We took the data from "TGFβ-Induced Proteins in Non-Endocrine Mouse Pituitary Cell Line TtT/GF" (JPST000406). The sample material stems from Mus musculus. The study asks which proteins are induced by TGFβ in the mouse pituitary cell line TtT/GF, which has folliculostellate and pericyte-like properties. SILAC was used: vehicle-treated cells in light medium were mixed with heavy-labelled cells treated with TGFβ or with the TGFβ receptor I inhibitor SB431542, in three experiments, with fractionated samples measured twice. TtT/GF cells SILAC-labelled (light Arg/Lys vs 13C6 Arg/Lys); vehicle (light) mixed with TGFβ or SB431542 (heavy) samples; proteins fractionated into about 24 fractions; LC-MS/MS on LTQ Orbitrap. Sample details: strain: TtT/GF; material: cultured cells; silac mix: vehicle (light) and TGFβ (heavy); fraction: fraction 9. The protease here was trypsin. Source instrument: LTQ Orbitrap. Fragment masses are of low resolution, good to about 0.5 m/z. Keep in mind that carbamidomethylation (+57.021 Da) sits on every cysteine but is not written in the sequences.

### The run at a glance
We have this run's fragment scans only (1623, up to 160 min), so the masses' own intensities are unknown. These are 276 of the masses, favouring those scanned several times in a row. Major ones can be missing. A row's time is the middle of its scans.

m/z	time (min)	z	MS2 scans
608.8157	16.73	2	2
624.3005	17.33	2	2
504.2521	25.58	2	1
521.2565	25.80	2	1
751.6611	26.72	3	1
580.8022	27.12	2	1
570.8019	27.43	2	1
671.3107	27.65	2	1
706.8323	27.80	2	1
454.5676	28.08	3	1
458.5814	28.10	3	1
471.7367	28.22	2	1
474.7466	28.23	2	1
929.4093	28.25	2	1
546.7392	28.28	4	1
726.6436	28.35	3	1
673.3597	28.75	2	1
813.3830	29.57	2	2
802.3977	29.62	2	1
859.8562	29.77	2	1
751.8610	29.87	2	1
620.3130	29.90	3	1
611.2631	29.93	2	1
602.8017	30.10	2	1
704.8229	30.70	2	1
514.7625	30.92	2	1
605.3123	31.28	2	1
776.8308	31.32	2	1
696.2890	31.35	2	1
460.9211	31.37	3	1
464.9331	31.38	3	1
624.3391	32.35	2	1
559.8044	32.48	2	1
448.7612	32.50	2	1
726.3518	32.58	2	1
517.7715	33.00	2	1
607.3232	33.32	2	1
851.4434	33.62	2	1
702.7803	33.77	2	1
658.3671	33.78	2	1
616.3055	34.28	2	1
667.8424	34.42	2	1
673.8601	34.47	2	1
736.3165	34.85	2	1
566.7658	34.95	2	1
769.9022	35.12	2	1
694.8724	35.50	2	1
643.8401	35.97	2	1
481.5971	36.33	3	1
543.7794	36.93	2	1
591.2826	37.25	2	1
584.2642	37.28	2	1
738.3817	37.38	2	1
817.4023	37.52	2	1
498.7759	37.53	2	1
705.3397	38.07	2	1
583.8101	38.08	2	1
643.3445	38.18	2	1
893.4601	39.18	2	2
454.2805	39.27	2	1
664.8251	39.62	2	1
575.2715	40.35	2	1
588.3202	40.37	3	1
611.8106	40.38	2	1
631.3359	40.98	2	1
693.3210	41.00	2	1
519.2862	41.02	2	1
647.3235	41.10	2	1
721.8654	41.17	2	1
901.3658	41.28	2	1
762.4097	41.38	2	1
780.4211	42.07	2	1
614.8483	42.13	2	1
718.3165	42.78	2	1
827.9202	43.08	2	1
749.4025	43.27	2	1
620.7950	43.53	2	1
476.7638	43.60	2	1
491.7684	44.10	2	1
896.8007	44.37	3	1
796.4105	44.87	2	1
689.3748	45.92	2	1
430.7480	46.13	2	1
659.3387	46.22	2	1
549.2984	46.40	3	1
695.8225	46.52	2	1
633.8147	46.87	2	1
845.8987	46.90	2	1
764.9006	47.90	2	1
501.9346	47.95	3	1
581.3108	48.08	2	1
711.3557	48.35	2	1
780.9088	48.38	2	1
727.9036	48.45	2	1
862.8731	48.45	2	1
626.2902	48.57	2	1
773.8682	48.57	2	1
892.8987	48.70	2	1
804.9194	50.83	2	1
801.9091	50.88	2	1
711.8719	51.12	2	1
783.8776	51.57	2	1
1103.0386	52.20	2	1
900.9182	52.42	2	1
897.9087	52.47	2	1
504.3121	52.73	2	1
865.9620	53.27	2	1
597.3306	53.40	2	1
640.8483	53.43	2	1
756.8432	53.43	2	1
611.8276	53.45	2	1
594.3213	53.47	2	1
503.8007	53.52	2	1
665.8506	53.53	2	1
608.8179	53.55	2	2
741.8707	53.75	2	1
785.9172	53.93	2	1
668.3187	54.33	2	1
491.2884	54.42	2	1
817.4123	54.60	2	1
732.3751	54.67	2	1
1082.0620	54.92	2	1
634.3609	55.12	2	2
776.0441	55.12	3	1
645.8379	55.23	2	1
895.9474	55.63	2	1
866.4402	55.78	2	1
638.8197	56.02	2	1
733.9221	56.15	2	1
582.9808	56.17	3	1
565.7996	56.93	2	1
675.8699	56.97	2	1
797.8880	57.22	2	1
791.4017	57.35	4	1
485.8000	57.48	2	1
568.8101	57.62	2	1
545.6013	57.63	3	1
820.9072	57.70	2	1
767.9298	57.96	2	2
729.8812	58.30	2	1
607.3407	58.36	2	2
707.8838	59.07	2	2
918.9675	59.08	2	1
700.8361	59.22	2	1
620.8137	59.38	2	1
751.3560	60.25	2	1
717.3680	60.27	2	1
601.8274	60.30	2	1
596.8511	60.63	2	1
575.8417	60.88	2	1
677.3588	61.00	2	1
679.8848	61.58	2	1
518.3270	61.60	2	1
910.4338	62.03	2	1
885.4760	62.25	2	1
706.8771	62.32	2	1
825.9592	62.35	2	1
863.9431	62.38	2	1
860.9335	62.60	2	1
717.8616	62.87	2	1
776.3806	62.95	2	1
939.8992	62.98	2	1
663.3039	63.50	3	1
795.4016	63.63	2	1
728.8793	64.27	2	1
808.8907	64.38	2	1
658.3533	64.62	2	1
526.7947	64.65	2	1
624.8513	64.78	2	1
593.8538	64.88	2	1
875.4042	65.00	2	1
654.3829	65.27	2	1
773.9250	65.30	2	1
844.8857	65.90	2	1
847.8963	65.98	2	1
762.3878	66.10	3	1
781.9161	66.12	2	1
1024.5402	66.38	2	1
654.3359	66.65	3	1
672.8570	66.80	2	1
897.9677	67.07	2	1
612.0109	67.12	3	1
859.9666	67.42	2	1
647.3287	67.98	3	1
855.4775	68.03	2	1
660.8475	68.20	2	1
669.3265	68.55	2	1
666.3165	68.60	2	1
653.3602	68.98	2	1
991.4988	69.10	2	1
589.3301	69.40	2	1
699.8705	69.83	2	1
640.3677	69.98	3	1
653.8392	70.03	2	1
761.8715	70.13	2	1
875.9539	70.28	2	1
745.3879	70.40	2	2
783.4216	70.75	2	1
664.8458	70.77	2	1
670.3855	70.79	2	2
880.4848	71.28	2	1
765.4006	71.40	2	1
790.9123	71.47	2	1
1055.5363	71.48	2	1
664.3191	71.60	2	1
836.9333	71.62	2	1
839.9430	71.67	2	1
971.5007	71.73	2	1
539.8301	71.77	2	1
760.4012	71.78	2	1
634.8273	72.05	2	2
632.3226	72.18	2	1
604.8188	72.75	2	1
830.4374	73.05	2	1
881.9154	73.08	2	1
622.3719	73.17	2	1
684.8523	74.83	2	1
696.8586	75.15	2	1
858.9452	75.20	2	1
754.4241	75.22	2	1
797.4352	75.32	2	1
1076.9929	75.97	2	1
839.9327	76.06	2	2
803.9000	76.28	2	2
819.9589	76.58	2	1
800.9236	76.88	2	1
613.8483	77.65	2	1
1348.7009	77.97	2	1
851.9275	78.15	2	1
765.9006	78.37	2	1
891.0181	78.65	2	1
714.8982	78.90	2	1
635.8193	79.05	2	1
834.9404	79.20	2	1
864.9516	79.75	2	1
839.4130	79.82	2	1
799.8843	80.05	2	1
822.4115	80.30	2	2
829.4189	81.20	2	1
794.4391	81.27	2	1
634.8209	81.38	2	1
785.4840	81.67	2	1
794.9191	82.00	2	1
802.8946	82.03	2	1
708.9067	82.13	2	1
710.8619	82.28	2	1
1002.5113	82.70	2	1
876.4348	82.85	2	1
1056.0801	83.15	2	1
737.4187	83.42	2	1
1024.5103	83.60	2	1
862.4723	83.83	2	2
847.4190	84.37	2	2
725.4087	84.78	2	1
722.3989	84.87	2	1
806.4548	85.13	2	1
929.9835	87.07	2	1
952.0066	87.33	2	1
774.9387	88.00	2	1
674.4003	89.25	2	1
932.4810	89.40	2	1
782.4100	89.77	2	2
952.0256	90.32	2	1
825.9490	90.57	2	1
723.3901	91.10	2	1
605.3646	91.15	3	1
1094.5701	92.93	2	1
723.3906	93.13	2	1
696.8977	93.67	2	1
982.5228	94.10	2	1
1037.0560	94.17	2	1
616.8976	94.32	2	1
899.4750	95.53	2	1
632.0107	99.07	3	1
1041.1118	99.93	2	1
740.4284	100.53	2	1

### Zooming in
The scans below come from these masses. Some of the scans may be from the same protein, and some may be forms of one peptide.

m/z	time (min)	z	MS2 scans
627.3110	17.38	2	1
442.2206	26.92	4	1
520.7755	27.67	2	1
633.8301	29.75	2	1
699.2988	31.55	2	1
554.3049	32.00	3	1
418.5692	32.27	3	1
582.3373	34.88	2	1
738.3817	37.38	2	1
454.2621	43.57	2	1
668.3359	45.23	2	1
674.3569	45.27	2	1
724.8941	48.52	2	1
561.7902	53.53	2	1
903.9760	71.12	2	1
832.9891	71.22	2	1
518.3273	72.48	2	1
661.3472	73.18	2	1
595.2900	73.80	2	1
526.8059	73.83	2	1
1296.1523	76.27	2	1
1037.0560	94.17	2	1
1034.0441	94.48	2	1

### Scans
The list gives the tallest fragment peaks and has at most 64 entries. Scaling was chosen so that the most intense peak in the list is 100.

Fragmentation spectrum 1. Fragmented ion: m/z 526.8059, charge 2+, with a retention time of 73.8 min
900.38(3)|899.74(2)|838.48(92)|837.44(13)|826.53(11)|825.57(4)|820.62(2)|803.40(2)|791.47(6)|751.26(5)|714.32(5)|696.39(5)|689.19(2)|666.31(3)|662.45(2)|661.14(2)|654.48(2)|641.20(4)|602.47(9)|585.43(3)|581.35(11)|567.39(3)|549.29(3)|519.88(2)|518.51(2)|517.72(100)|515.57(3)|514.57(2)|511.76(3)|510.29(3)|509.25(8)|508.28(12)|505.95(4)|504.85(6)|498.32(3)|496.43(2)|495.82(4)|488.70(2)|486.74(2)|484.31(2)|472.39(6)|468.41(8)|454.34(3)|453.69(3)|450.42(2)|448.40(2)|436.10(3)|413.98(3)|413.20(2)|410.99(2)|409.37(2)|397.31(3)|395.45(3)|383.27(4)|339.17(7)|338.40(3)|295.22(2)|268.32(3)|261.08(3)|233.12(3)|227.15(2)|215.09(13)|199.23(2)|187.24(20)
Explained peaks: 339.17 y2, 468.41 y3, 581.35 y4, 838.48 y7, 215.09 b2, 472.39 b5, 585.43 b6, 714.32 b7, 900.38 b8, 567.39 b6-H2O, 696.39 b7-H2O, 187.24 a2, 517.72 parent-H2O++
Likeliest peptide: TLSGLLEWK[Label:13C(6)], confident, 99%
Protein: Heterogeneous nuclear ribonucleoprotein L-like (Hnrnpll, Q921F4)

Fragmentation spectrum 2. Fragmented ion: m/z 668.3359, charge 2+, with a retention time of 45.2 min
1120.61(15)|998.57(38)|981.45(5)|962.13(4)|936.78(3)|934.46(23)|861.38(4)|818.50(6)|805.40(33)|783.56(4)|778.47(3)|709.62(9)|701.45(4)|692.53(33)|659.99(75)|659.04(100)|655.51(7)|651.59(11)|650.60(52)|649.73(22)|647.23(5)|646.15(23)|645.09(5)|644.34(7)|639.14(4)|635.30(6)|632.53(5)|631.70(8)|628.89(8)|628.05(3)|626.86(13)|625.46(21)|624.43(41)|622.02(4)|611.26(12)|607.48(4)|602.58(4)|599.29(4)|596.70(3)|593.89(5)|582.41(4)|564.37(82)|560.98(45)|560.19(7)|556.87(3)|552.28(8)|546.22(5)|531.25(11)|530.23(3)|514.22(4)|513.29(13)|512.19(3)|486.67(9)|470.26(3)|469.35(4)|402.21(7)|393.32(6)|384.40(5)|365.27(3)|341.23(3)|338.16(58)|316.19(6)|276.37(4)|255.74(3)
Explained peaks: 338.16 y2, 564.37 y4, 692.53 y5, 805.40 y6, 934.46 y7, 1120.61 y8, 560.98 y8++, 611.26 y9++, 402.21 b3, 531.25 b4, 644.34 b5, 998.57 b8, 546.22 y4-H2O, 513.29 b4-H2O, 981.45 b8-NH3, 659.04 parent-H2O++
Likeliest peptide: NTWELKPEYR, confident, 99%
Protein: General transcription factor IIF subunit 2 (Gtf2f2, Q8R0A0)

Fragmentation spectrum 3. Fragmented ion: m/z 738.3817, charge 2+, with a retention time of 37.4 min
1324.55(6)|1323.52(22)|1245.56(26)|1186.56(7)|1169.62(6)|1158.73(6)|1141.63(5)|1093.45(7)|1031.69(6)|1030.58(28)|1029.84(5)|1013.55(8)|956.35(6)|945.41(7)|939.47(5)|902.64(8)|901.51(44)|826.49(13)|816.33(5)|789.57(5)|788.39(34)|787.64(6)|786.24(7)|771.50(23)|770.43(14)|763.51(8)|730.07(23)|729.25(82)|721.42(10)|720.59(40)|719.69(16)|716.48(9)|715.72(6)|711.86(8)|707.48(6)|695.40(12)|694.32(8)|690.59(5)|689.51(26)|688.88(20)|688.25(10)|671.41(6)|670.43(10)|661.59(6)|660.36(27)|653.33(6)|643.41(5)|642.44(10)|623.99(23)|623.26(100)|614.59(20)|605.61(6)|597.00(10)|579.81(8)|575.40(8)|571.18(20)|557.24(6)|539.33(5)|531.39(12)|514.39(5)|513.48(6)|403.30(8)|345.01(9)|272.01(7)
Explained peaks: 403.30 y3, 531.39 y4, 660.36 y5, 788.39 y6, 901.51 y7, 1030.58 y8, 1158.73 y9, 579.81 y9++, 1245.56 y10, 623.26 y10++, 688.88 y11++, 688.25 b6, 816.33 b7, 945.41 b8, 1186.56 b10, 1323.52 b11, 642.44 y5-H2O, 770.43 y6-H2O, 1013.55 y8-NH3, 1141.63 y9-NH3, 557.24 b5-H2O, 1169.62 b10-NH3, 729.25 parent-H2O++, 789.57 y6 M+1, 902.64 y7 M+1, 1031.69 y8 M+1, 1324.55 b11 M+1
Likeliest peptide: VMSQEIQEQLHK[Label:13C(6)], confident, 99%
Protein: Cytoplasmic dynein 1 heavy chain 1 (Dync1h1, Q9JHU4)

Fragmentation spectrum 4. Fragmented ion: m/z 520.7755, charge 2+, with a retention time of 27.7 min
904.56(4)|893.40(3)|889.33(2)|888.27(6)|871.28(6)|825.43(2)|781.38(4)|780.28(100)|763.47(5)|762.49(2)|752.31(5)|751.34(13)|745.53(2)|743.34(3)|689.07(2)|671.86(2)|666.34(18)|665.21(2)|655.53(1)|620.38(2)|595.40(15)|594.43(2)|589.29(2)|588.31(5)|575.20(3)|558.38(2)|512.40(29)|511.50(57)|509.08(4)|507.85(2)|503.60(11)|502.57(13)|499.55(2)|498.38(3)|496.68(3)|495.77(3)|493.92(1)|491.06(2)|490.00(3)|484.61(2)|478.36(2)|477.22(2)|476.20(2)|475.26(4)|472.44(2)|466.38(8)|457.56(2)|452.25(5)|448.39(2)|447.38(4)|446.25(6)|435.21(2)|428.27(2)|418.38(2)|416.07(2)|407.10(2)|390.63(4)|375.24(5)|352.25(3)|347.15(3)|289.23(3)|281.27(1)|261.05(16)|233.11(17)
Explained peaks: 352.25 y3, 466.38 y4, 595.40 y5, 666.34 y6, 780.28 y7, 893.40 y8, 261.05 b2, 375.24 b3, 446.25 b4, 575.20 b5, 888.27 b8, 763.47 y7-NH3, 743.34 b7-NH3, 871.28 b8-NH3, 233.11 a2, 347.15 a3, 511.50 parent-H2O++, 781.38 y7 M+1, 889.33 b8 M+1
Likeliest peptide: FLNAENAQK[Label:13C(6)], confident, 99%
Protein: Ran-specific GTPase-activating protein (Ranbp1, P34022)

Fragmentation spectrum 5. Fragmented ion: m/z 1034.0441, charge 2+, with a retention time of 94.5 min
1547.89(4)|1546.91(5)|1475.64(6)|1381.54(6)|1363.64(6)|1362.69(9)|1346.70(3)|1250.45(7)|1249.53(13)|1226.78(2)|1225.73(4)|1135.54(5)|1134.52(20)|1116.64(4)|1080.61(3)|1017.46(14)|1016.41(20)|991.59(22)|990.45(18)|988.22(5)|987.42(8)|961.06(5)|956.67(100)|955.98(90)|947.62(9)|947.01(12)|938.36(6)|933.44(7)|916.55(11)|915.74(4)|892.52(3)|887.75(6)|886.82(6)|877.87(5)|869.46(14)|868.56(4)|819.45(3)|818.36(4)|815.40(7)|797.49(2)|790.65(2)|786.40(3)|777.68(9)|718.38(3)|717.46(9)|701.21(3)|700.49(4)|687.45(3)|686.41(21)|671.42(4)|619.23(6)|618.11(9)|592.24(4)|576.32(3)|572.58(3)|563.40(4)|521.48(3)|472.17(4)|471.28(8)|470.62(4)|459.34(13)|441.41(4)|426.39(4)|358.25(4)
Explained peaks: 426.39 y4, 686.41 y6, 815.40 y7, 916.55 y8, 987.42 y9, 1134.52 y10, 1249.53 y11, 1362.69 y12, 1475.64 y13, 1546.91 y14, 955.98 y18++, 592.24 b7, 818.36 b9, 933.44 b10, 1080.61 b11, 1381.54 b14, 797.49 y7-H2O, 1116.64 y10-H2O, 947.01 y18-H2O++, 819.45 b9 M+1, 988.22 y9 M+1, 1135.54 y10 M+1, 1250.45 y11 M+1, 1547.89 y14 M+1
Likeliest peptide: GVPPAVALLDFATEPYHAAK, confident, 99%
Protein: Chondroitin sulfate proteoglycan 4 (Cspg4, Q8VHY0)

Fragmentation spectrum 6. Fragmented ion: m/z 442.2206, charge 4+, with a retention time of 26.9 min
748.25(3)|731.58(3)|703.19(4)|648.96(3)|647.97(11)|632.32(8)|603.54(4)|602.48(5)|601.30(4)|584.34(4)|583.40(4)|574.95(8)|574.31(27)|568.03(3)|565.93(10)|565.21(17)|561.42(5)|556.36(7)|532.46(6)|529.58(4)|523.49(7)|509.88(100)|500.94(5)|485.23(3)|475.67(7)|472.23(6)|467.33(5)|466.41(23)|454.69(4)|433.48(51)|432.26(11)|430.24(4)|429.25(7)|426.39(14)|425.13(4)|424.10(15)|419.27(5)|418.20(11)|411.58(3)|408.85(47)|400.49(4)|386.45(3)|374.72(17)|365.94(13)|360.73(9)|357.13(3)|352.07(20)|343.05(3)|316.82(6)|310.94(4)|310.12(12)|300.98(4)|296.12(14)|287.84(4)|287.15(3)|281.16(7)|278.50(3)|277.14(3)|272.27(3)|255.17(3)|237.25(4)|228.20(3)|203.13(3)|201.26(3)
Explained peaks: 296.12 y2, 424.10 y3, 632.32 y5, 352.07 y6++, 408.85 y7++, 466.41 y8++, 509.88 y9++, 574.31 y10++, 647.97 y11++, 432.26 y11+++, 472.23 b4, 310.12 b5++, 374.72 b6++, 418.20 b7++, 565.21 y10-H2O++, 425.13 y3 M+1
Likeliest peptide: K[Label:13C(6)]HEAFESDLAAHQDR[Label:13C(6)], confident, 99%
Protein: Alpha-actinin-4 (Actn4, P57780) (or a close relative)

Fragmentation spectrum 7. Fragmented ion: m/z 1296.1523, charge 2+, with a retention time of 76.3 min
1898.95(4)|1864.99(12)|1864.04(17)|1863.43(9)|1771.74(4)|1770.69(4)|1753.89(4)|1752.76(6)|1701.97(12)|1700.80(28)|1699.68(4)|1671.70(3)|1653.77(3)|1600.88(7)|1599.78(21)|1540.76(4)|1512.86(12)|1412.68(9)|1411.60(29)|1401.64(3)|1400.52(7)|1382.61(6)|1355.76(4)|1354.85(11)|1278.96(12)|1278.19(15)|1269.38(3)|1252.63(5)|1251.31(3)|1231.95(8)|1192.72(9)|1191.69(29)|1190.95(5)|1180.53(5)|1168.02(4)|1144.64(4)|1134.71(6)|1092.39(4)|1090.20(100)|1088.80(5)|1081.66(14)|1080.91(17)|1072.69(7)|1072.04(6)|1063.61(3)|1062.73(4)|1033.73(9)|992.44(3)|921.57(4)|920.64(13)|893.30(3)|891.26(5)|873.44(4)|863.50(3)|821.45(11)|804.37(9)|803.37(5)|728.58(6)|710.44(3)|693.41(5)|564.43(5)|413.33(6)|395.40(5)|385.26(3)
Explained peaks: 564.43 y6, 693.41 y7, 821.45 y8, 920.64 y9, 1033.73 y10, 1134.71 y11, 1191.69 y12, 1354.85 y13, 1411.60 y14, 1512.86 y15, 1599.78 y16, 1700.80 y17, 1864.04 y18, 1090.20 y21++, 413.33 b6, 728.58 b9, 891.26 b10, 992.44 b11, 1180.53 b13, 1400.52 b15, 1671.70 b18, 1770.69 b19, 1898.95 b20, 803.37 y8-H2O, 804.37 y8-NH3, 395.40 b6-H2O, 710.44 b9-H2O, 873.44 b10-H2O, 1382.61 b15-H2O, 1540.76 b17-H2O, 1653.77 b18-H2O, 1752.76 b19-H2O, 385.26 a6, 863.50 a10, 921.57 y9 M+1, 1192.72 y12 M+1, 1355.76 y13 M+1, 1401.64 b15 M+1, 1412.68 y14 M+1, 1600.88 y16 M+1, 1701.97 y17 M+1, 1753.89 b19-H2O M+1, 1771.74 b19 M+1, 1864.99 y18 M+1
Likeliest peptide: AGGAGVPAFYTSTGYGTLVQEGGSPIK[Label:13C(6)], confident, 99%
Protein: Succinyl-CoA:3-ketoacid coenzyme A transferase 1, mitochondrial (Oxct1, Q9D0K2)

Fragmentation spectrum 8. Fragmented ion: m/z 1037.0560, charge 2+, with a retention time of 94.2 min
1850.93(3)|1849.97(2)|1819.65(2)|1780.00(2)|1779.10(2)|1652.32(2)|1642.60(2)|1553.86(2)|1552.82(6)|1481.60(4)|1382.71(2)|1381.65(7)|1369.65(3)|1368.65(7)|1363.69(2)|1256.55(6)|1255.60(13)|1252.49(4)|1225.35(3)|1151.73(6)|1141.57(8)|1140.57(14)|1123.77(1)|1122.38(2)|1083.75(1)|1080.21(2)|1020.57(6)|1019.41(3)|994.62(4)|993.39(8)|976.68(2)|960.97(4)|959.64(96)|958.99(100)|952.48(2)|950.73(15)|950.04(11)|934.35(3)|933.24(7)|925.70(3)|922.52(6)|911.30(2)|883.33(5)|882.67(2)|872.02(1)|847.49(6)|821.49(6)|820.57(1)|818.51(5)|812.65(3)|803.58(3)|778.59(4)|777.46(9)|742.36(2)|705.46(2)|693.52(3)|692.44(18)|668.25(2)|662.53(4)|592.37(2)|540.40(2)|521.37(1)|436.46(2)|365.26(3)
Explained peaks: 692.44 y5, 1151.73 y9, 365.26 b3, 821.49 b7, 922.52 b8, 993.39 b9, 1140.57 b10, 1381.65 b12, 950.04 b16++, 959.64 y16-H2O++, 803.58 b7-H2O, 1363.69 b12-H2O, 693.52 y5 M+1, 1141.57 b10 M+1, 1382.71 b12 M+1
Likeliest peptide: HLNSQQLTAFQLLFAWR, fairly confident, 90%
Protein: Exosome complex component 10 (Exosc10, P56960)

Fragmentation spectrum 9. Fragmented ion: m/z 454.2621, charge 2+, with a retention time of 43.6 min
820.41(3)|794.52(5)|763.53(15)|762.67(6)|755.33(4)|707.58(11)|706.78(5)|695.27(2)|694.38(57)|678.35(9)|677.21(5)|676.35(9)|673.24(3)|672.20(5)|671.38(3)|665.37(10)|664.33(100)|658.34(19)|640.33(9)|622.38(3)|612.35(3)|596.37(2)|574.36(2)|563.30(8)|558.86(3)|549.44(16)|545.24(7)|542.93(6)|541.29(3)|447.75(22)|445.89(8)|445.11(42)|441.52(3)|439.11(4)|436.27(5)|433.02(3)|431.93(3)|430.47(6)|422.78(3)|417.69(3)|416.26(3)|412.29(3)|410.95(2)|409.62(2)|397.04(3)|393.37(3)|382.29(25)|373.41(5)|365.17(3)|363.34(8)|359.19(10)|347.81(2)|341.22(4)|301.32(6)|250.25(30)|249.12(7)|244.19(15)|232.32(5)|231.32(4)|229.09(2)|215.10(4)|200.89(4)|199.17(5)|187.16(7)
Explained peaks: 250.25 y2, 363.34 y3, 549.44 y5, 664.33 y6, 763.53 y7, 382.29 y7++, 244.19 b3, 359.19 b4, 545.24 b6, 658.34 b7, 341.22 b4-H2O, 640.33 b7-H2O, 445.11 parent-H2O++, 665.37 y6 M+1
Likeliest peptide: SGVDVSLPK[Label:13C(6)], confident, 99%
Protein: AHNAK nucleoprotein (Ahnak, E9Q616)

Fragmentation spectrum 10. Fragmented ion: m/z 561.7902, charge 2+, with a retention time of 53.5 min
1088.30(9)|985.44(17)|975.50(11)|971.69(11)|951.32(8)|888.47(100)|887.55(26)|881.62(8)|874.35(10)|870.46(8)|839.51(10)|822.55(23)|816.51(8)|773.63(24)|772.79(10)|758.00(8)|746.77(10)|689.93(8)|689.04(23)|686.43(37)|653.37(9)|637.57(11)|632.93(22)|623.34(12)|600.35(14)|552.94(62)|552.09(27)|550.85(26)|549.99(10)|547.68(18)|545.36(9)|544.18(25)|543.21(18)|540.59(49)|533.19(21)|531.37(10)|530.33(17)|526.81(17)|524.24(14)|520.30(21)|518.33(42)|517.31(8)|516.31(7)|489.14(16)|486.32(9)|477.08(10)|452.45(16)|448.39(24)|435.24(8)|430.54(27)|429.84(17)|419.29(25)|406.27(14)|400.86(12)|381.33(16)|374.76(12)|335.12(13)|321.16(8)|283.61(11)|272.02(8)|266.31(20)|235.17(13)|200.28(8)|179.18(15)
Explained peaks: 266.31 y2, 452.45 y4, 686.43 y6, 773.63 y7, 888.47 y8, 975.50 y9, 235.17 b2, 600.35 b5, 870.46 y8-H2O, 419.29 b4-H2O, 653.37 b6-H2O, 552.94 parent-H2O++
Likeliest peptide: FSDSYASVIK[Label:13C(6)], confident, 99%
Protein: CTP synthase 1 (Ctps1, P70698)

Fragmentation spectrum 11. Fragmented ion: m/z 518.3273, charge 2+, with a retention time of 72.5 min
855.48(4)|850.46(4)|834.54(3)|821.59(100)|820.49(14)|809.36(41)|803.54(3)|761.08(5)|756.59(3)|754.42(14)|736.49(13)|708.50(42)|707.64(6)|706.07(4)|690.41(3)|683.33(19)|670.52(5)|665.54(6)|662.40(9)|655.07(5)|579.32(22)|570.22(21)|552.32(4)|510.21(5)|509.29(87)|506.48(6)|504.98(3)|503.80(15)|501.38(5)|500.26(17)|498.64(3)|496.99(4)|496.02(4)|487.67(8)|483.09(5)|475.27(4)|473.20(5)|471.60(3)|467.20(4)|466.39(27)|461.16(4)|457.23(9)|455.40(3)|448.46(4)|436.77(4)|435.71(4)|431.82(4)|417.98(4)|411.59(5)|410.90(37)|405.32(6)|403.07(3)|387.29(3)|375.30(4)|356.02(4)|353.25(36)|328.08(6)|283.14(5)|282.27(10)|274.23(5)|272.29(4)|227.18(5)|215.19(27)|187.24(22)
Explained peaks: 282.27 y2, 353.25 y3, 466.39 y4, 579.32 y5, 708.50 y6, 821.59 y7, 215.19 b2, 328.08 b3, 457.23 b4, 570.22 b5, 683.33 b6, 754.42 b7, 855.48 b8, 690.41 y6-H2O, 803.54 y7-H2O, 552.32 b5-H2O, 665.54 b6-H2O, 736.49 b7-H2O, 187.24 a2, 509.29 parent-H2O++, 467.20 y4 M+1
Likeliest peptide: TLIEILATR[Label:13C(6)], confident, 99%
Protein: Annexin A6 (Anxa6, P14824)

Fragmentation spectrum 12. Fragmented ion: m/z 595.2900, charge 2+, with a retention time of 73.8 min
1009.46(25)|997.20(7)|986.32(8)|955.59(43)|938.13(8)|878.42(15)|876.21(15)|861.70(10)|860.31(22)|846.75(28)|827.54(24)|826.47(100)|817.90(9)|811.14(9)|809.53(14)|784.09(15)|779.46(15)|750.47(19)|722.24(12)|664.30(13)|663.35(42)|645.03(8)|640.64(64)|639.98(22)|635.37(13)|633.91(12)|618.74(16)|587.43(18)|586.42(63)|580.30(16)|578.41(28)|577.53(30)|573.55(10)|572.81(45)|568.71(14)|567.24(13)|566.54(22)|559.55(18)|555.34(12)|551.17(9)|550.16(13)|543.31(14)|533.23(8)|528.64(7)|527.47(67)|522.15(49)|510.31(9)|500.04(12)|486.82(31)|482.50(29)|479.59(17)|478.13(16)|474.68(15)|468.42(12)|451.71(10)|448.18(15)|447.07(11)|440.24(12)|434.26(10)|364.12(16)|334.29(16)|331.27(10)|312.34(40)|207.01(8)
Explained peaks: 312.34 y2, 440.24 y3, 527.47 y4, 640.64 y5, 826.47 y6, 955.59 y7, 364.12 b3, 550.16 b4, 663.35 b5, 750.47 b6, 878.42 b7, 1009.46 b8, 510.31 y4-NH3, 809.53 y6-NH3, 533.23 b4-NH3, 207.01 a2, 586.42 parent-H2O++, 528.64 y4 M+1, 664.30 b5 M+1, 827.54 y6 M+1
Likeliest peptide: SFEWLSQMR[Label:13C(6)], confident, 99%
Protein: Cytoplasmic dynein 1 heavy chain 1 (Dync1h1, Q9JHU4)

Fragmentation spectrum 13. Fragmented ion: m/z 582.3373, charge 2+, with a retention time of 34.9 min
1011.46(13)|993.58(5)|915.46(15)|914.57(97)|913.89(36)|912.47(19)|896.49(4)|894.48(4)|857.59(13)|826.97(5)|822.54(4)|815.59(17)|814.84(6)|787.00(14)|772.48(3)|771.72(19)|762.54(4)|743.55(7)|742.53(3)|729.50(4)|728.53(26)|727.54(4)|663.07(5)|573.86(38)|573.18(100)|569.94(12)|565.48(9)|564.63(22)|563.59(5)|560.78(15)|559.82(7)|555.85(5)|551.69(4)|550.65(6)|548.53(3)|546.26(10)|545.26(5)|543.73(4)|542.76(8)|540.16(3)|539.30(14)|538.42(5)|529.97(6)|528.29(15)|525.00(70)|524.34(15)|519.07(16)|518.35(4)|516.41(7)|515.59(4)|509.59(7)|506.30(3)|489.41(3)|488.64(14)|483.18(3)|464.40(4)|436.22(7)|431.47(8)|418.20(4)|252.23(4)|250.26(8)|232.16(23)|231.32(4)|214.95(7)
Explained peaks: 252.23 y2, 464.40 y4, 565.48 y5, 728.53 y6, 857.59 y7, 914.57 y8, 525.00 y9++, 250.26 b2, 436.22 b4, 912.47 b8, 1011.46 b9, 896.49 y8-H2O, 232.16 b2-H2O, 418.20 b4-H2O, 894.48 b8-H2O, 993.58 b9-H2O, 573.18 parent-H2O++, 729.50 y6 M+1, 915.46 y8 M+1
Likeliest peptide: DK[Label:13C(6)]GEYTLVVK[Label:13C(6)], confident, 99%
Protein: Filamin-A (Flna, Q8BTM8)

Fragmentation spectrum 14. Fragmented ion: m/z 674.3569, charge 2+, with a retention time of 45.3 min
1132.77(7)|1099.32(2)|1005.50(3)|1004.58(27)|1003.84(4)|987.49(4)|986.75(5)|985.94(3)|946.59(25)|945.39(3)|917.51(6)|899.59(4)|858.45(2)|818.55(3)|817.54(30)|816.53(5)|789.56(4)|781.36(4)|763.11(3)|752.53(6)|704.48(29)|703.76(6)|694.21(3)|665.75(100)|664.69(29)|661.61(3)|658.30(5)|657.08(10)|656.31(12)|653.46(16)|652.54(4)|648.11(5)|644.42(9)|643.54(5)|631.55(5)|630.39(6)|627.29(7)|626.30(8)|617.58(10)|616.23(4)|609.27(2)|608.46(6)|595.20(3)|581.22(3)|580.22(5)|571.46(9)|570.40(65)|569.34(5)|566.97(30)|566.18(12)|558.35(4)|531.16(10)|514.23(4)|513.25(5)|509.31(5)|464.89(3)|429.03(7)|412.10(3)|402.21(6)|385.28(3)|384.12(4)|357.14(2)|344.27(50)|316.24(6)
Against scan 2, the neutral mass is about 12.04 Da heavier. Shared peaks include scan 2's b3, b4 and b5. Shifted by that mass, divided by the ion's charge: that scan's y5 to 704.48, y6 to 817.54, y7 to 946.59, y8 to 1132.77, y8++ to 566.97.
Explained peaks: 344.27 y2, 570.40 y4, 704.48 y5, 817.54 y6, 946.59 y7, 1132.77 y8, 566.97 y8++, 617.58 y9++, 402.21 b3, 531.16 b4, 644.42 b5, 1004.58 b8, 513.25 b4-H2O, 626.30 b5-H2O, 858.45 b7-NH3, 987.49 b8-NH3, 665.75 parent-H2O++, 571.46 y4 M+1, 818.55 y6 M+1, 1005.50 b8 M+1
Likeliest peptide: NTWELK[Label:13C(6)]PEYR[Label:13C(6)], confident, 99%
Protein: General transcription factor IIF subunit 2 (Gtf2f2, Q8R0A0)

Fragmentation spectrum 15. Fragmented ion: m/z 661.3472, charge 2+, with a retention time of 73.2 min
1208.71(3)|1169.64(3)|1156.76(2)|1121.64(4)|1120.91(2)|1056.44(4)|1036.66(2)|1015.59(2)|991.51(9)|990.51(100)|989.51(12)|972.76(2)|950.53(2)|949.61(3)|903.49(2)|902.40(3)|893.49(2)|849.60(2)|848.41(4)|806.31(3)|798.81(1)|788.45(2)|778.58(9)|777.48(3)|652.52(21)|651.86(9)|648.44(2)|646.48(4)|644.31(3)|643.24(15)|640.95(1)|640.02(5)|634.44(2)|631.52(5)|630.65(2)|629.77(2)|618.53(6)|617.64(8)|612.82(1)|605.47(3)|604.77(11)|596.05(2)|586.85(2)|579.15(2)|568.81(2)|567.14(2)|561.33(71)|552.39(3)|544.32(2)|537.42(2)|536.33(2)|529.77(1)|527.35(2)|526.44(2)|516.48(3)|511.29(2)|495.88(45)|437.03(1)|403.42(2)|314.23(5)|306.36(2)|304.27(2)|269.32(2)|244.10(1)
Explained peaks: 403.42 y3, 516.48 y4, 631.52 y5, 778.58 y6, 893.49 y7, 990.51 y8, 495.88 y8++, 1121.64 y9, 561.33 y9++, 1208.71 y10, 604.77 y10++, 806.31 b7, 1056.44 b9, 1169.64 b10, 552.39 y9-H2O++, 314.23 b3-H2O, 652.52 parent-H2O++, 991.51 y8 M+1
Likeliest peptide: ISMPDFDLHLK[Label:13C(6)], confident, 99%
Protein: AHNAK nucleoprotein (Ahnak, E9Q616)

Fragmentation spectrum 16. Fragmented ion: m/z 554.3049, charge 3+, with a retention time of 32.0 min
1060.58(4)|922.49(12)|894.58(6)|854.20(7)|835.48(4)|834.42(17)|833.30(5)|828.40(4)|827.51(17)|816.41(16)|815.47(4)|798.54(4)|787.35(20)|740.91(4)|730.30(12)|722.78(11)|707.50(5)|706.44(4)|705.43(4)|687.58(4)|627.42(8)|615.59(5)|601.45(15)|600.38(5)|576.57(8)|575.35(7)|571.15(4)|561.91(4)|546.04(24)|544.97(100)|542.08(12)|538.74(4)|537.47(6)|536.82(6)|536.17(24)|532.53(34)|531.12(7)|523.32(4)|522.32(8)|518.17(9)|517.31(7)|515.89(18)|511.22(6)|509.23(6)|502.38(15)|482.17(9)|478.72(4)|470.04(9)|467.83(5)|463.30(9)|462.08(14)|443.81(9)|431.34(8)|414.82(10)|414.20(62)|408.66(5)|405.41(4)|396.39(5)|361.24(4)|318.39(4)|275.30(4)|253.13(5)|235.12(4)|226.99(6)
Explained peaks: 431.34 y3, 502.38 y4, 601.45 y5, 730.30 y6, 827.51 y7, 414.20 y7++, 478.72 y8++, 627.42 y11++, 722.78 y13++, 509.23 b5, 705.43 b7, 834.42 b8, 1060.58 b10, 740.91 b14++, 816.41 b8-H2O, 828.40 y7 M+1, 835.48 b8 M+1
Likeliest peptide: DTGK[Label:13C(6)]TPVEPEVAIHR[Label:13C(6)], confident, 99%
Protein: Small ribosomal subunit protein uS10 (Rps20, P60867)

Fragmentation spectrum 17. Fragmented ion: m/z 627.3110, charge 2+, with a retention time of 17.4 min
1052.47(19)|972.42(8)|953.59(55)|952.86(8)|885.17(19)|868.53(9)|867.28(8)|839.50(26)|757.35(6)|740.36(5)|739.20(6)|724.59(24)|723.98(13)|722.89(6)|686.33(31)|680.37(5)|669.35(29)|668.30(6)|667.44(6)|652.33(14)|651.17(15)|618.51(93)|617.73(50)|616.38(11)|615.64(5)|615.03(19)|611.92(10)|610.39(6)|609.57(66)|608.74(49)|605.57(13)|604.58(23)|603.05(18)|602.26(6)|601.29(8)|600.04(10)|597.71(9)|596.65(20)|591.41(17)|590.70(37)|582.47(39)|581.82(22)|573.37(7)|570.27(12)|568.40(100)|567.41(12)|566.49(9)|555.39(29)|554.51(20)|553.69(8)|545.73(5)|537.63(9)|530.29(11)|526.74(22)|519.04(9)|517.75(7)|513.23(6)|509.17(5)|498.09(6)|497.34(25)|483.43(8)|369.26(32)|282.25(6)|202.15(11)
Explained peaks: 282.25 y2, 369.26 y3, 497.34 y4, 568.40 y5, 667.44 y6, 724.59 y7, 839.50 y8, 953.59 y9, 1052.47 y10, 526.74 y10++, 202.15 b2, 530.29 b5, 686.33 b7, 757.35 b8, 972.42 b10, 513.23 b5-NH3, 570.27 b6-NH3, 669.35 b7-NH3, 868.53 b9-NH3, 618.51 parent-H2O++
Likeliest peptide: SNVNDGVAQSTR[Label:13C(6)], confident, 99%
Protein: Triosephosphate isomerase (Tpi1, P17751)

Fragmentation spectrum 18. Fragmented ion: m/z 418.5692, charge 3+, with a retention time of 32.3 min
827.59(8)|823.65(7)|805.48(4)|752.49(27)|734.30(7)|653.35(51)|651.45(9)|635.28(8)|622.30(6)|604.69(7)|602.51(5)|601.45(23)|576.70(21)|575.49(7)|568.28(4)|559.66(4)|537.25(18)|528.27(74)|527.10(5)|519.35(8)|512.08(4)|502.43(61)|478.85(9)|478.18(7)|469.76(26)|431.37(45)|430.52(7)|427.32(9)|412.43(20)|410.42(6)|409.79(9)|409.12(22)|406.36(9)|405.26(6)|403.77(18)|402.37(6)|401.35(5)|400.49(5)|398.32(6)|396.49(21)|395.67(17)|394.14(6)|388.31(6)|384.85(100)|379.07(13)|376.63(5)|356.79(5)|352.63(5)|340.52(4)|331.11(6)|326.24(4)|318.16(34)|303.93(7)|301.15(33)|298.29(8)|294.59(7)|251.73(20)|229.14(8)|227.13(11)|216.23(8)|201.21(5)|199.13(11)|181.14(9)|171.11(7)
Compared with scan 16, the neutral mass is about 407.21 Da lighter. Shared peaks include that scan's y3, y4, y5, y7 and y8++. Moved by the same mass, divided by the ion's charge: scan 16's b7 to 298.29 (b3 here), b8 to 427.32 (b4 here), b10 to 653.35 (b6 here), b14++ to 537.25 (b10++ here).
Explained peaks: 181.14 y1, 318.16 y2, 431.37 y3, 216.23 y3++, 502.43 y4, 251.73 y4++, 601.45 y5, 301.15 y5++, 827.59 y7, 478.85 y8++, 528.27 y9++, 384.85 y10+++, 199.13 b2, 298.29 b3, 427.32 b4, 653.35 b6, 752.49 b7, 412.43 b8++, 537.25 b10++, 469.76 y8-H2O++, 519.35 y9-H2O++, 805.48 b8-H2O, 171.11 a2, 602.51 y5 M+1
Likeliest peptide: TPVEPEVAIHR[Label:13C(6)], confident, 99%
Protein: Small ribosomal subunit protein uS10 (Rps20, P60867)

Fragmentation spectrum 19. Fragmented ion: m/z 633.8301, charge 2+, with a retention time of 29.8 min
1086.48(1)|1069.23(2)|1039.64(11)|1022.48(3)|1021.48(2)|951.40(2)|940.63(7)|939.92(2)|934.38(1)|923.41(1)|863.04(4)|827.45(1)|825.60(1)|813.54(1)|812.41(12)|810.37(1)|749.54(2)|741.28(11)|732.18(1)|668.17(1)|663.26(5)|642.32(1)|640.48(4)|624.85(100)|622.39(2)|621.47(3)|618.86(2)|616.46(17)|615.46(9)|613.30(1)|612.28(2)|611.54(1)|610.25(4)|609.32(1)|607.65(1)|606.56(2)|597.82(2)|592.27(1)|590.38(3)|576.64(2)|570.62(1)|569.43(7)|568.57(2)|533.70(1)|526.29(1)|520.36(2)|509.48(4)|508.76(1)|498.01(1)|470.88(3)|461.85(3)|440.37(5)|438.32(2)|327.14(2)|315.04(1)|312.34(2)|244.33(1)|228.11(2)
Explained peaks: 312.34 y2, 440.37 y3, 569.43 y4, 640.48 y5, 812.41 y7, 940.63 y8, 470.88 y8++, 1039.64 y9, 461.85 y8-H2O++, 509.48 b5-NH3, 624.85 parent-H2O++, 570.62 y4 M+1, 813.54 y7 M+1
Likeliest peptide: QVVQATAEQMR[Label:13C(6)], confident, 99%
Protein: Ubiquitin-associated protein 2 (Ubap2, Q91VX2)

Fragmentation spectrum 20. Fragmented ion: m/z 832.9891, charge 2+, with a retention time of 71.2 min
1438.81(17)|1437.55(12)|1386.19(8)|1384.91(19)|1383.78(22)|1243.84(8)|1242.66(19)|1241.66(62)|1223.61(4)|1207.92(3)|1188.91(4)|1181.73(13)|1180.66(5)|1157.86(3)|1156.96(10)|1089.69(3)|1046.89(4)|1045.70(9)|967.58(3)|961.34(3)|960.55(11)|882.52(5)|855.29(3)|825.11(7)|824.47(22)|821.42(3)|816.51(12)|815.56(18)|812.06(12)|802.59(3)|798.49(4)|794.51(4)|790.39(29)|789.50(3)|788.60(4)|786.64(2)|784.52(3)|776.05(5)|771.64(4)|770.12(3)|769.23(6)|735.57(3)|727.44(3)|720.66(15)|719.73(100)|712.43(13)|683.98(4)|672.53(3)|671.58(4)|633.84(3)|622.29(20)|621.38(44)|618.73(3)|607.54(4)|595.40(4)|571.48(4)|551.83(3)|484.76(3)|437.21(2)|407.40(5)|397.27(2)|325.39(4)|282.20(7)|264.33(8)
Explained peaks: 282.20 y2, 397.27 y3, 882.52 y7, 1045.70 y8, 1241.66 y10, 621.38 y10++, 1437.55 y12, 719.73 y12++, 776.05 y13++, 1383.78 b12, 1223.61 y10-H2O, 407.40 b4-NH3, 1046.89 y8 M+1, 1242.66 y10 M+1, 1384.91 b12 M+1
Likeliest peptide: NLPVPVYLR[Label:13C(6)]PLDEK[Label:13C(6)], confident, 99%
Protein: C-Jun-amino-terminal kinase-interacting protein 4 (Spag9, Q58A65)

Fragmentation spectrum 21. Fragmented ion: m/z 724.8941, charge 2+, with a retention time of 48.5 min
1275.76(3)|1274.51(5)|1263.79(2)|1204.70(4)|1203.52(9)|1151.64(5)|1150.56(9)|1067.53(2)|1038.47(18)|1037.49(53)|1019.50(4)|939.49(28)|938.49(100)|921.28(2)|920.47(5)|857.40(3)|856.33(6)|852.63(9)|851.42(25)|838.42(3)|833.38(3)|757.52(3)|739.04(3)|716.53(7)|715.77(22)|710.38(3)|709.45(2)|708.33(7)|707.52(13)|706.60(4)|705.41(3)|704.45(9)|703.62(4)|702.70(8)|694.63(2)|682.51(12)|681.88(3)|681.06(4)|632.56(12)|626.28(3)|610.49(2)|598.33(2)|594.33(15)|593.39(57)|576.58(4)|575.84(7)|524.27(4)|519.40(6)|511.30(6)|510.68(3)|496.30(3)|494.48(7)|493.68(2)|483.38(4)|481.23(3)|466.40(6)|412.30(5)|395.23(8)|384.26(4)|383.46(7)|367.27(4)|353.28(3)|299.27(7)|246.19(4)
Explained peaks: 246.19 y2, 496.30 y4, 593.39 y5, 851.42 y7, 938.49 y8, 1037.49 y9, 519.40 y9++, 1150.56 y10, 575.84 y10++, 1263.79 y11, 632.56 y11++, 299.27 b3, 412.30 b4, 511.30 b5, 598.33 b6, 856.33 b8, 1203.52 b11, 1274.51 b12, 704.45 y6-H2O, 833.38 y7-H2O, 920.47 y8-H2O, 1019.50 y9-H2O, 395.23 b4-NH3, 710.38 b7-NH3, 838.42 b8-H2O, 483.38 a5, 715.77 parent-H2O++, 594.33 y5 M+1, 857.40 b8 M+1, 921.28 y8-H2O M+1, 939.49 y8 M+1, 1038.47 y9 M+1, 1151.64 y10 M+1, 1204.70 b11 M+1
Likeliest peptide: GQLLVSEEPLHAR, confident, 99%
Protein: Chondroitin sulfate proteoglycan 4 (Cspg4, Q8VHY0)

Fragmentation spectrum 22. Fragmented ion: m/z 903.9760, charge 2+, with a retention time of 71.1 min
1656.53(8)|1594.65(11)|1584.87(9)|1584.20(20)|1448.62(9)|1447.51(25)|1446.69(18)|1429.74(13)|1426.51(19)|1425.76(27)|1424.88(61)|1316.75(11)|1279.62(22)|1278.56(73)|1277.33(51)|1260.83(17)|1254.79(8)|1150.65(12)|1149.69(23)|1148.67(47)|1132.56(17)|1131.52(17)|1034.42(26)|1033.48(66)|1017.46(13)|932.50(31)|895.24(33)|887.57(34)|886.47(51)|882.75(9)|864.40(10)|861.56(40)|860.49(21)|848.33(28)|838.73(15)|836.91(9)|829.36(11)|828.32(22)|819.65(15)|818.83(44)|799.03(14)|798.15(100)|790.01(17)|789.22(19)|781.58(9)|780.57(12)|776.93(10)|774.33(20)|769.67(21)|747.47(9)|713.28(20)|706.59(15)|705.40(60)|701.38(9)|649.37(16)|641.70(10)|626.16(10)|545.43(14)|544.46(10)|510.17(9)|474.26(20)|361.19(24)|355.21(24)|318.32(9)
Explained peaks: 361.19 y3, 474.26 y4, 1033.48 y10, 774.33 b7, 861.56 b8, 932.50 b9, 1446.69 b14, 895.24 parent-H2O++, 1034.42 y10 M+1
Likeliest peptide: VM[Oxidation]GILPFSAPSCGLITK, fairly confident, 90%
Protein: Ski oncogene (Ski, Q60698)

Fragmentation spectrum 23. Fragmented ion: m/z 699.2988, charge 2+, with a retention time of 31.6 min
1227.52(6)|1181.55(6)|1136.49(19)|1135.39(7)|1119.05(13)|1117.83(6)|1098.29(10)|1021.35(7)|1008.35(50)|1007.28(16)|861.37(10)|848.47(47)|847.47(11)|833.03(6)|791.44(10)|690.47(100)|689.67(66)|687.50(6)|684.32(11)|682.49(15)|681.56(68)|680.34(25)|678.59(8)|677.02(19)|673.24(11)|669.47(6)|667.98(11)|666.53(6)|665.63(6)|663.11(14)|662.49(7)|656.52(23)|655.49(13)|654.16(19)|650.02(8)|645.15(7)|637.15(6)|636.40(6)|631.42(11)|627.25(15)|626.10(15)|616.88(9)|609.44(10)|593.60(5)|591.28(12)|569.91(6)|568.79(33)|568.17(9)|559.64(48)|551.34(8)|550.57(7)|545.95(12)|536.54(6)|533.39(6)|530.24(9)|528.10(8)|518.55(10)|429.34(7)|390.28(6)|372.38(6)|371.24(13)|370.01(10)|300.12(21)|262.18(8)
Explained peaks: 300.12 y2, 429.34 y3, 530.24 y4, 791.44 y6, 848.47 y7, 1008.35 y8, 1136.49 y9, 568.79 y9++, 626.10 y10++, 262.18 b2, 390.28 b3, 1098.29 b9, 673.24 y5-NH3, 533.39 b4-NH3, 1227.52 b10-H2O, 680.34 a6
Likeliest peptide: FNQCGTCTEFK[Label:13C(6)], confident, 99%
Protein: Cathepsin Z (Ctsz, Q9WUU7)

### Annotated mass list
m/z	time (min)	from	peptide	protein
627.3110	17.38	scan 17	SNVNDGVAQSTR[Label:13C(6)]	Tpi1
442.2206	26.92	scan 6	K[Label:13C(6)]HEAFESDLAAHQDR[Label:13C(6)]	Actn4 (or a close relative)
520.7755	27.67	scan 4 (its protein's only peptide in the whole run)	FLNAENAQK[Label:13C(6)]	Ranbp1 (rests on one peptide)
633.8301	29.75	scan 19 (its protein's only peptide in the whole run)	QVVQATAEQMR[Label:13C(6)]	Ubap2 (rests on one peptide)
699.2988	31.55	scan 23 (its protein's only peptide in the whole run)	FNQCGTCTEFK[Label:13C(6)]	Ctsz (rests on one peptide)
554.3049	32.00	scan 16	DTGK[Label:13C(6)]TPVEPEVAIHR[Label:13C(6)]	Rps20
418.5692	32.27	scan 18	TPVEPEVAIHR[Label:13C(6)]	Rps20
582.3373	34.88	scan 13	DK[Label:13C(6)]GEYTLVVK[Label:13C(6)]	Flna
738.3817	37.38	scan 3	VMSQEIQEQLHK[Label:13C(6)]	Dync1h1
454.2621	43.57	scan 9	SGVDVSLPK[Label:13C(6)]	Ahnak
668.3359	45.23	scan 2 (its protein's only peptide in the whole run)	NTWELKPEYR	Gtf2f2 (rests on one peptide)
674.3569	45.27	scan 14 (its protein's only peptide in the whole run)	NTWELK[Label:13C(6)]PEYR[Label:13C(6)]	Gtf2f2 (rests on one peptide)
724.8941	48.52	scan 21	GQLLVSEEPLHAR	Cspg4
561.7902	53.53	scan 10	FSDSYASVIK[Label:13C(6)]	Ctps1
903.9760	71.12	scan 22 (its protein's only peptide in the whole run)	VM[Oxidation]GILPFSAPSCGLITK	Ski (rests on one peptide)
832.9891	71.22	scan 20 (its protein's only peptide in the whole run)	NLPVPVYLR[Label:13C(6)]PLDEK[Label:13C(6)]	Spag9 (rests on one peptide)
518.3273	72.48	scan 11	TLIEILATR[Label:13C(6)]	Anxa6
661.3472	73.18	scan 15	ISMPDFDLHLK[Label:13C(6)]	Ahnak
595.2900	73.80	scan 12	SFEWLSQMR[Label:13C(6)]	Dync1h1
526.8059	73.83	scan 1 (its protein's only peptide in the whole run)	TLSGLLEWK[Label:13C(6)]	Hnrnpll (rests on one peptide)
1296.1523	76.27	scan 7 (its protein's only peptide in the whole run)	AGGAGVPAFYTSTGYGTLVQEGGSPIK[Label:13C(6)]	Oxct1 (rests on one peptide)
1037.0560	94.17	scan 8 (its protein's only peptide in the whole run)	HLNSQQLTAFQLLFAWR	Exosc10 (rests on one peptide)
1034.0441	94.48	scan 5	GVPPAVALLDFATEPYHAAK	Cspg4

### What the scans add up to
- Scans 3 and 12: 2 peptides of Cytoplasmic dynein 1 heavy chain 1 (Dync1h1, Q9JHU4). These scans cover residues 1833-1841 and 3253-3264 of its 4644 residues.
- Scans 5 and 21: 2 peptides of Chondroitin sulfate proteoglycan 4 (Cspg4, Q8VHY0). These scans cover residues 1763-1775 and 2155-2174 of its 2327 residues.
- Scans 9 and 15: 2 peptides of AHNAK nucleoprotein (Ahnak, E9Q616). These scans cover residues 1714-1722 and 2437-2447 of its 5656 residues.
- Scans 16 and 18: 2 peptides of Small ribosomal subunit protein uS10 (Rps20, P60867). These scans cover residues 5-19 of its 119 residues.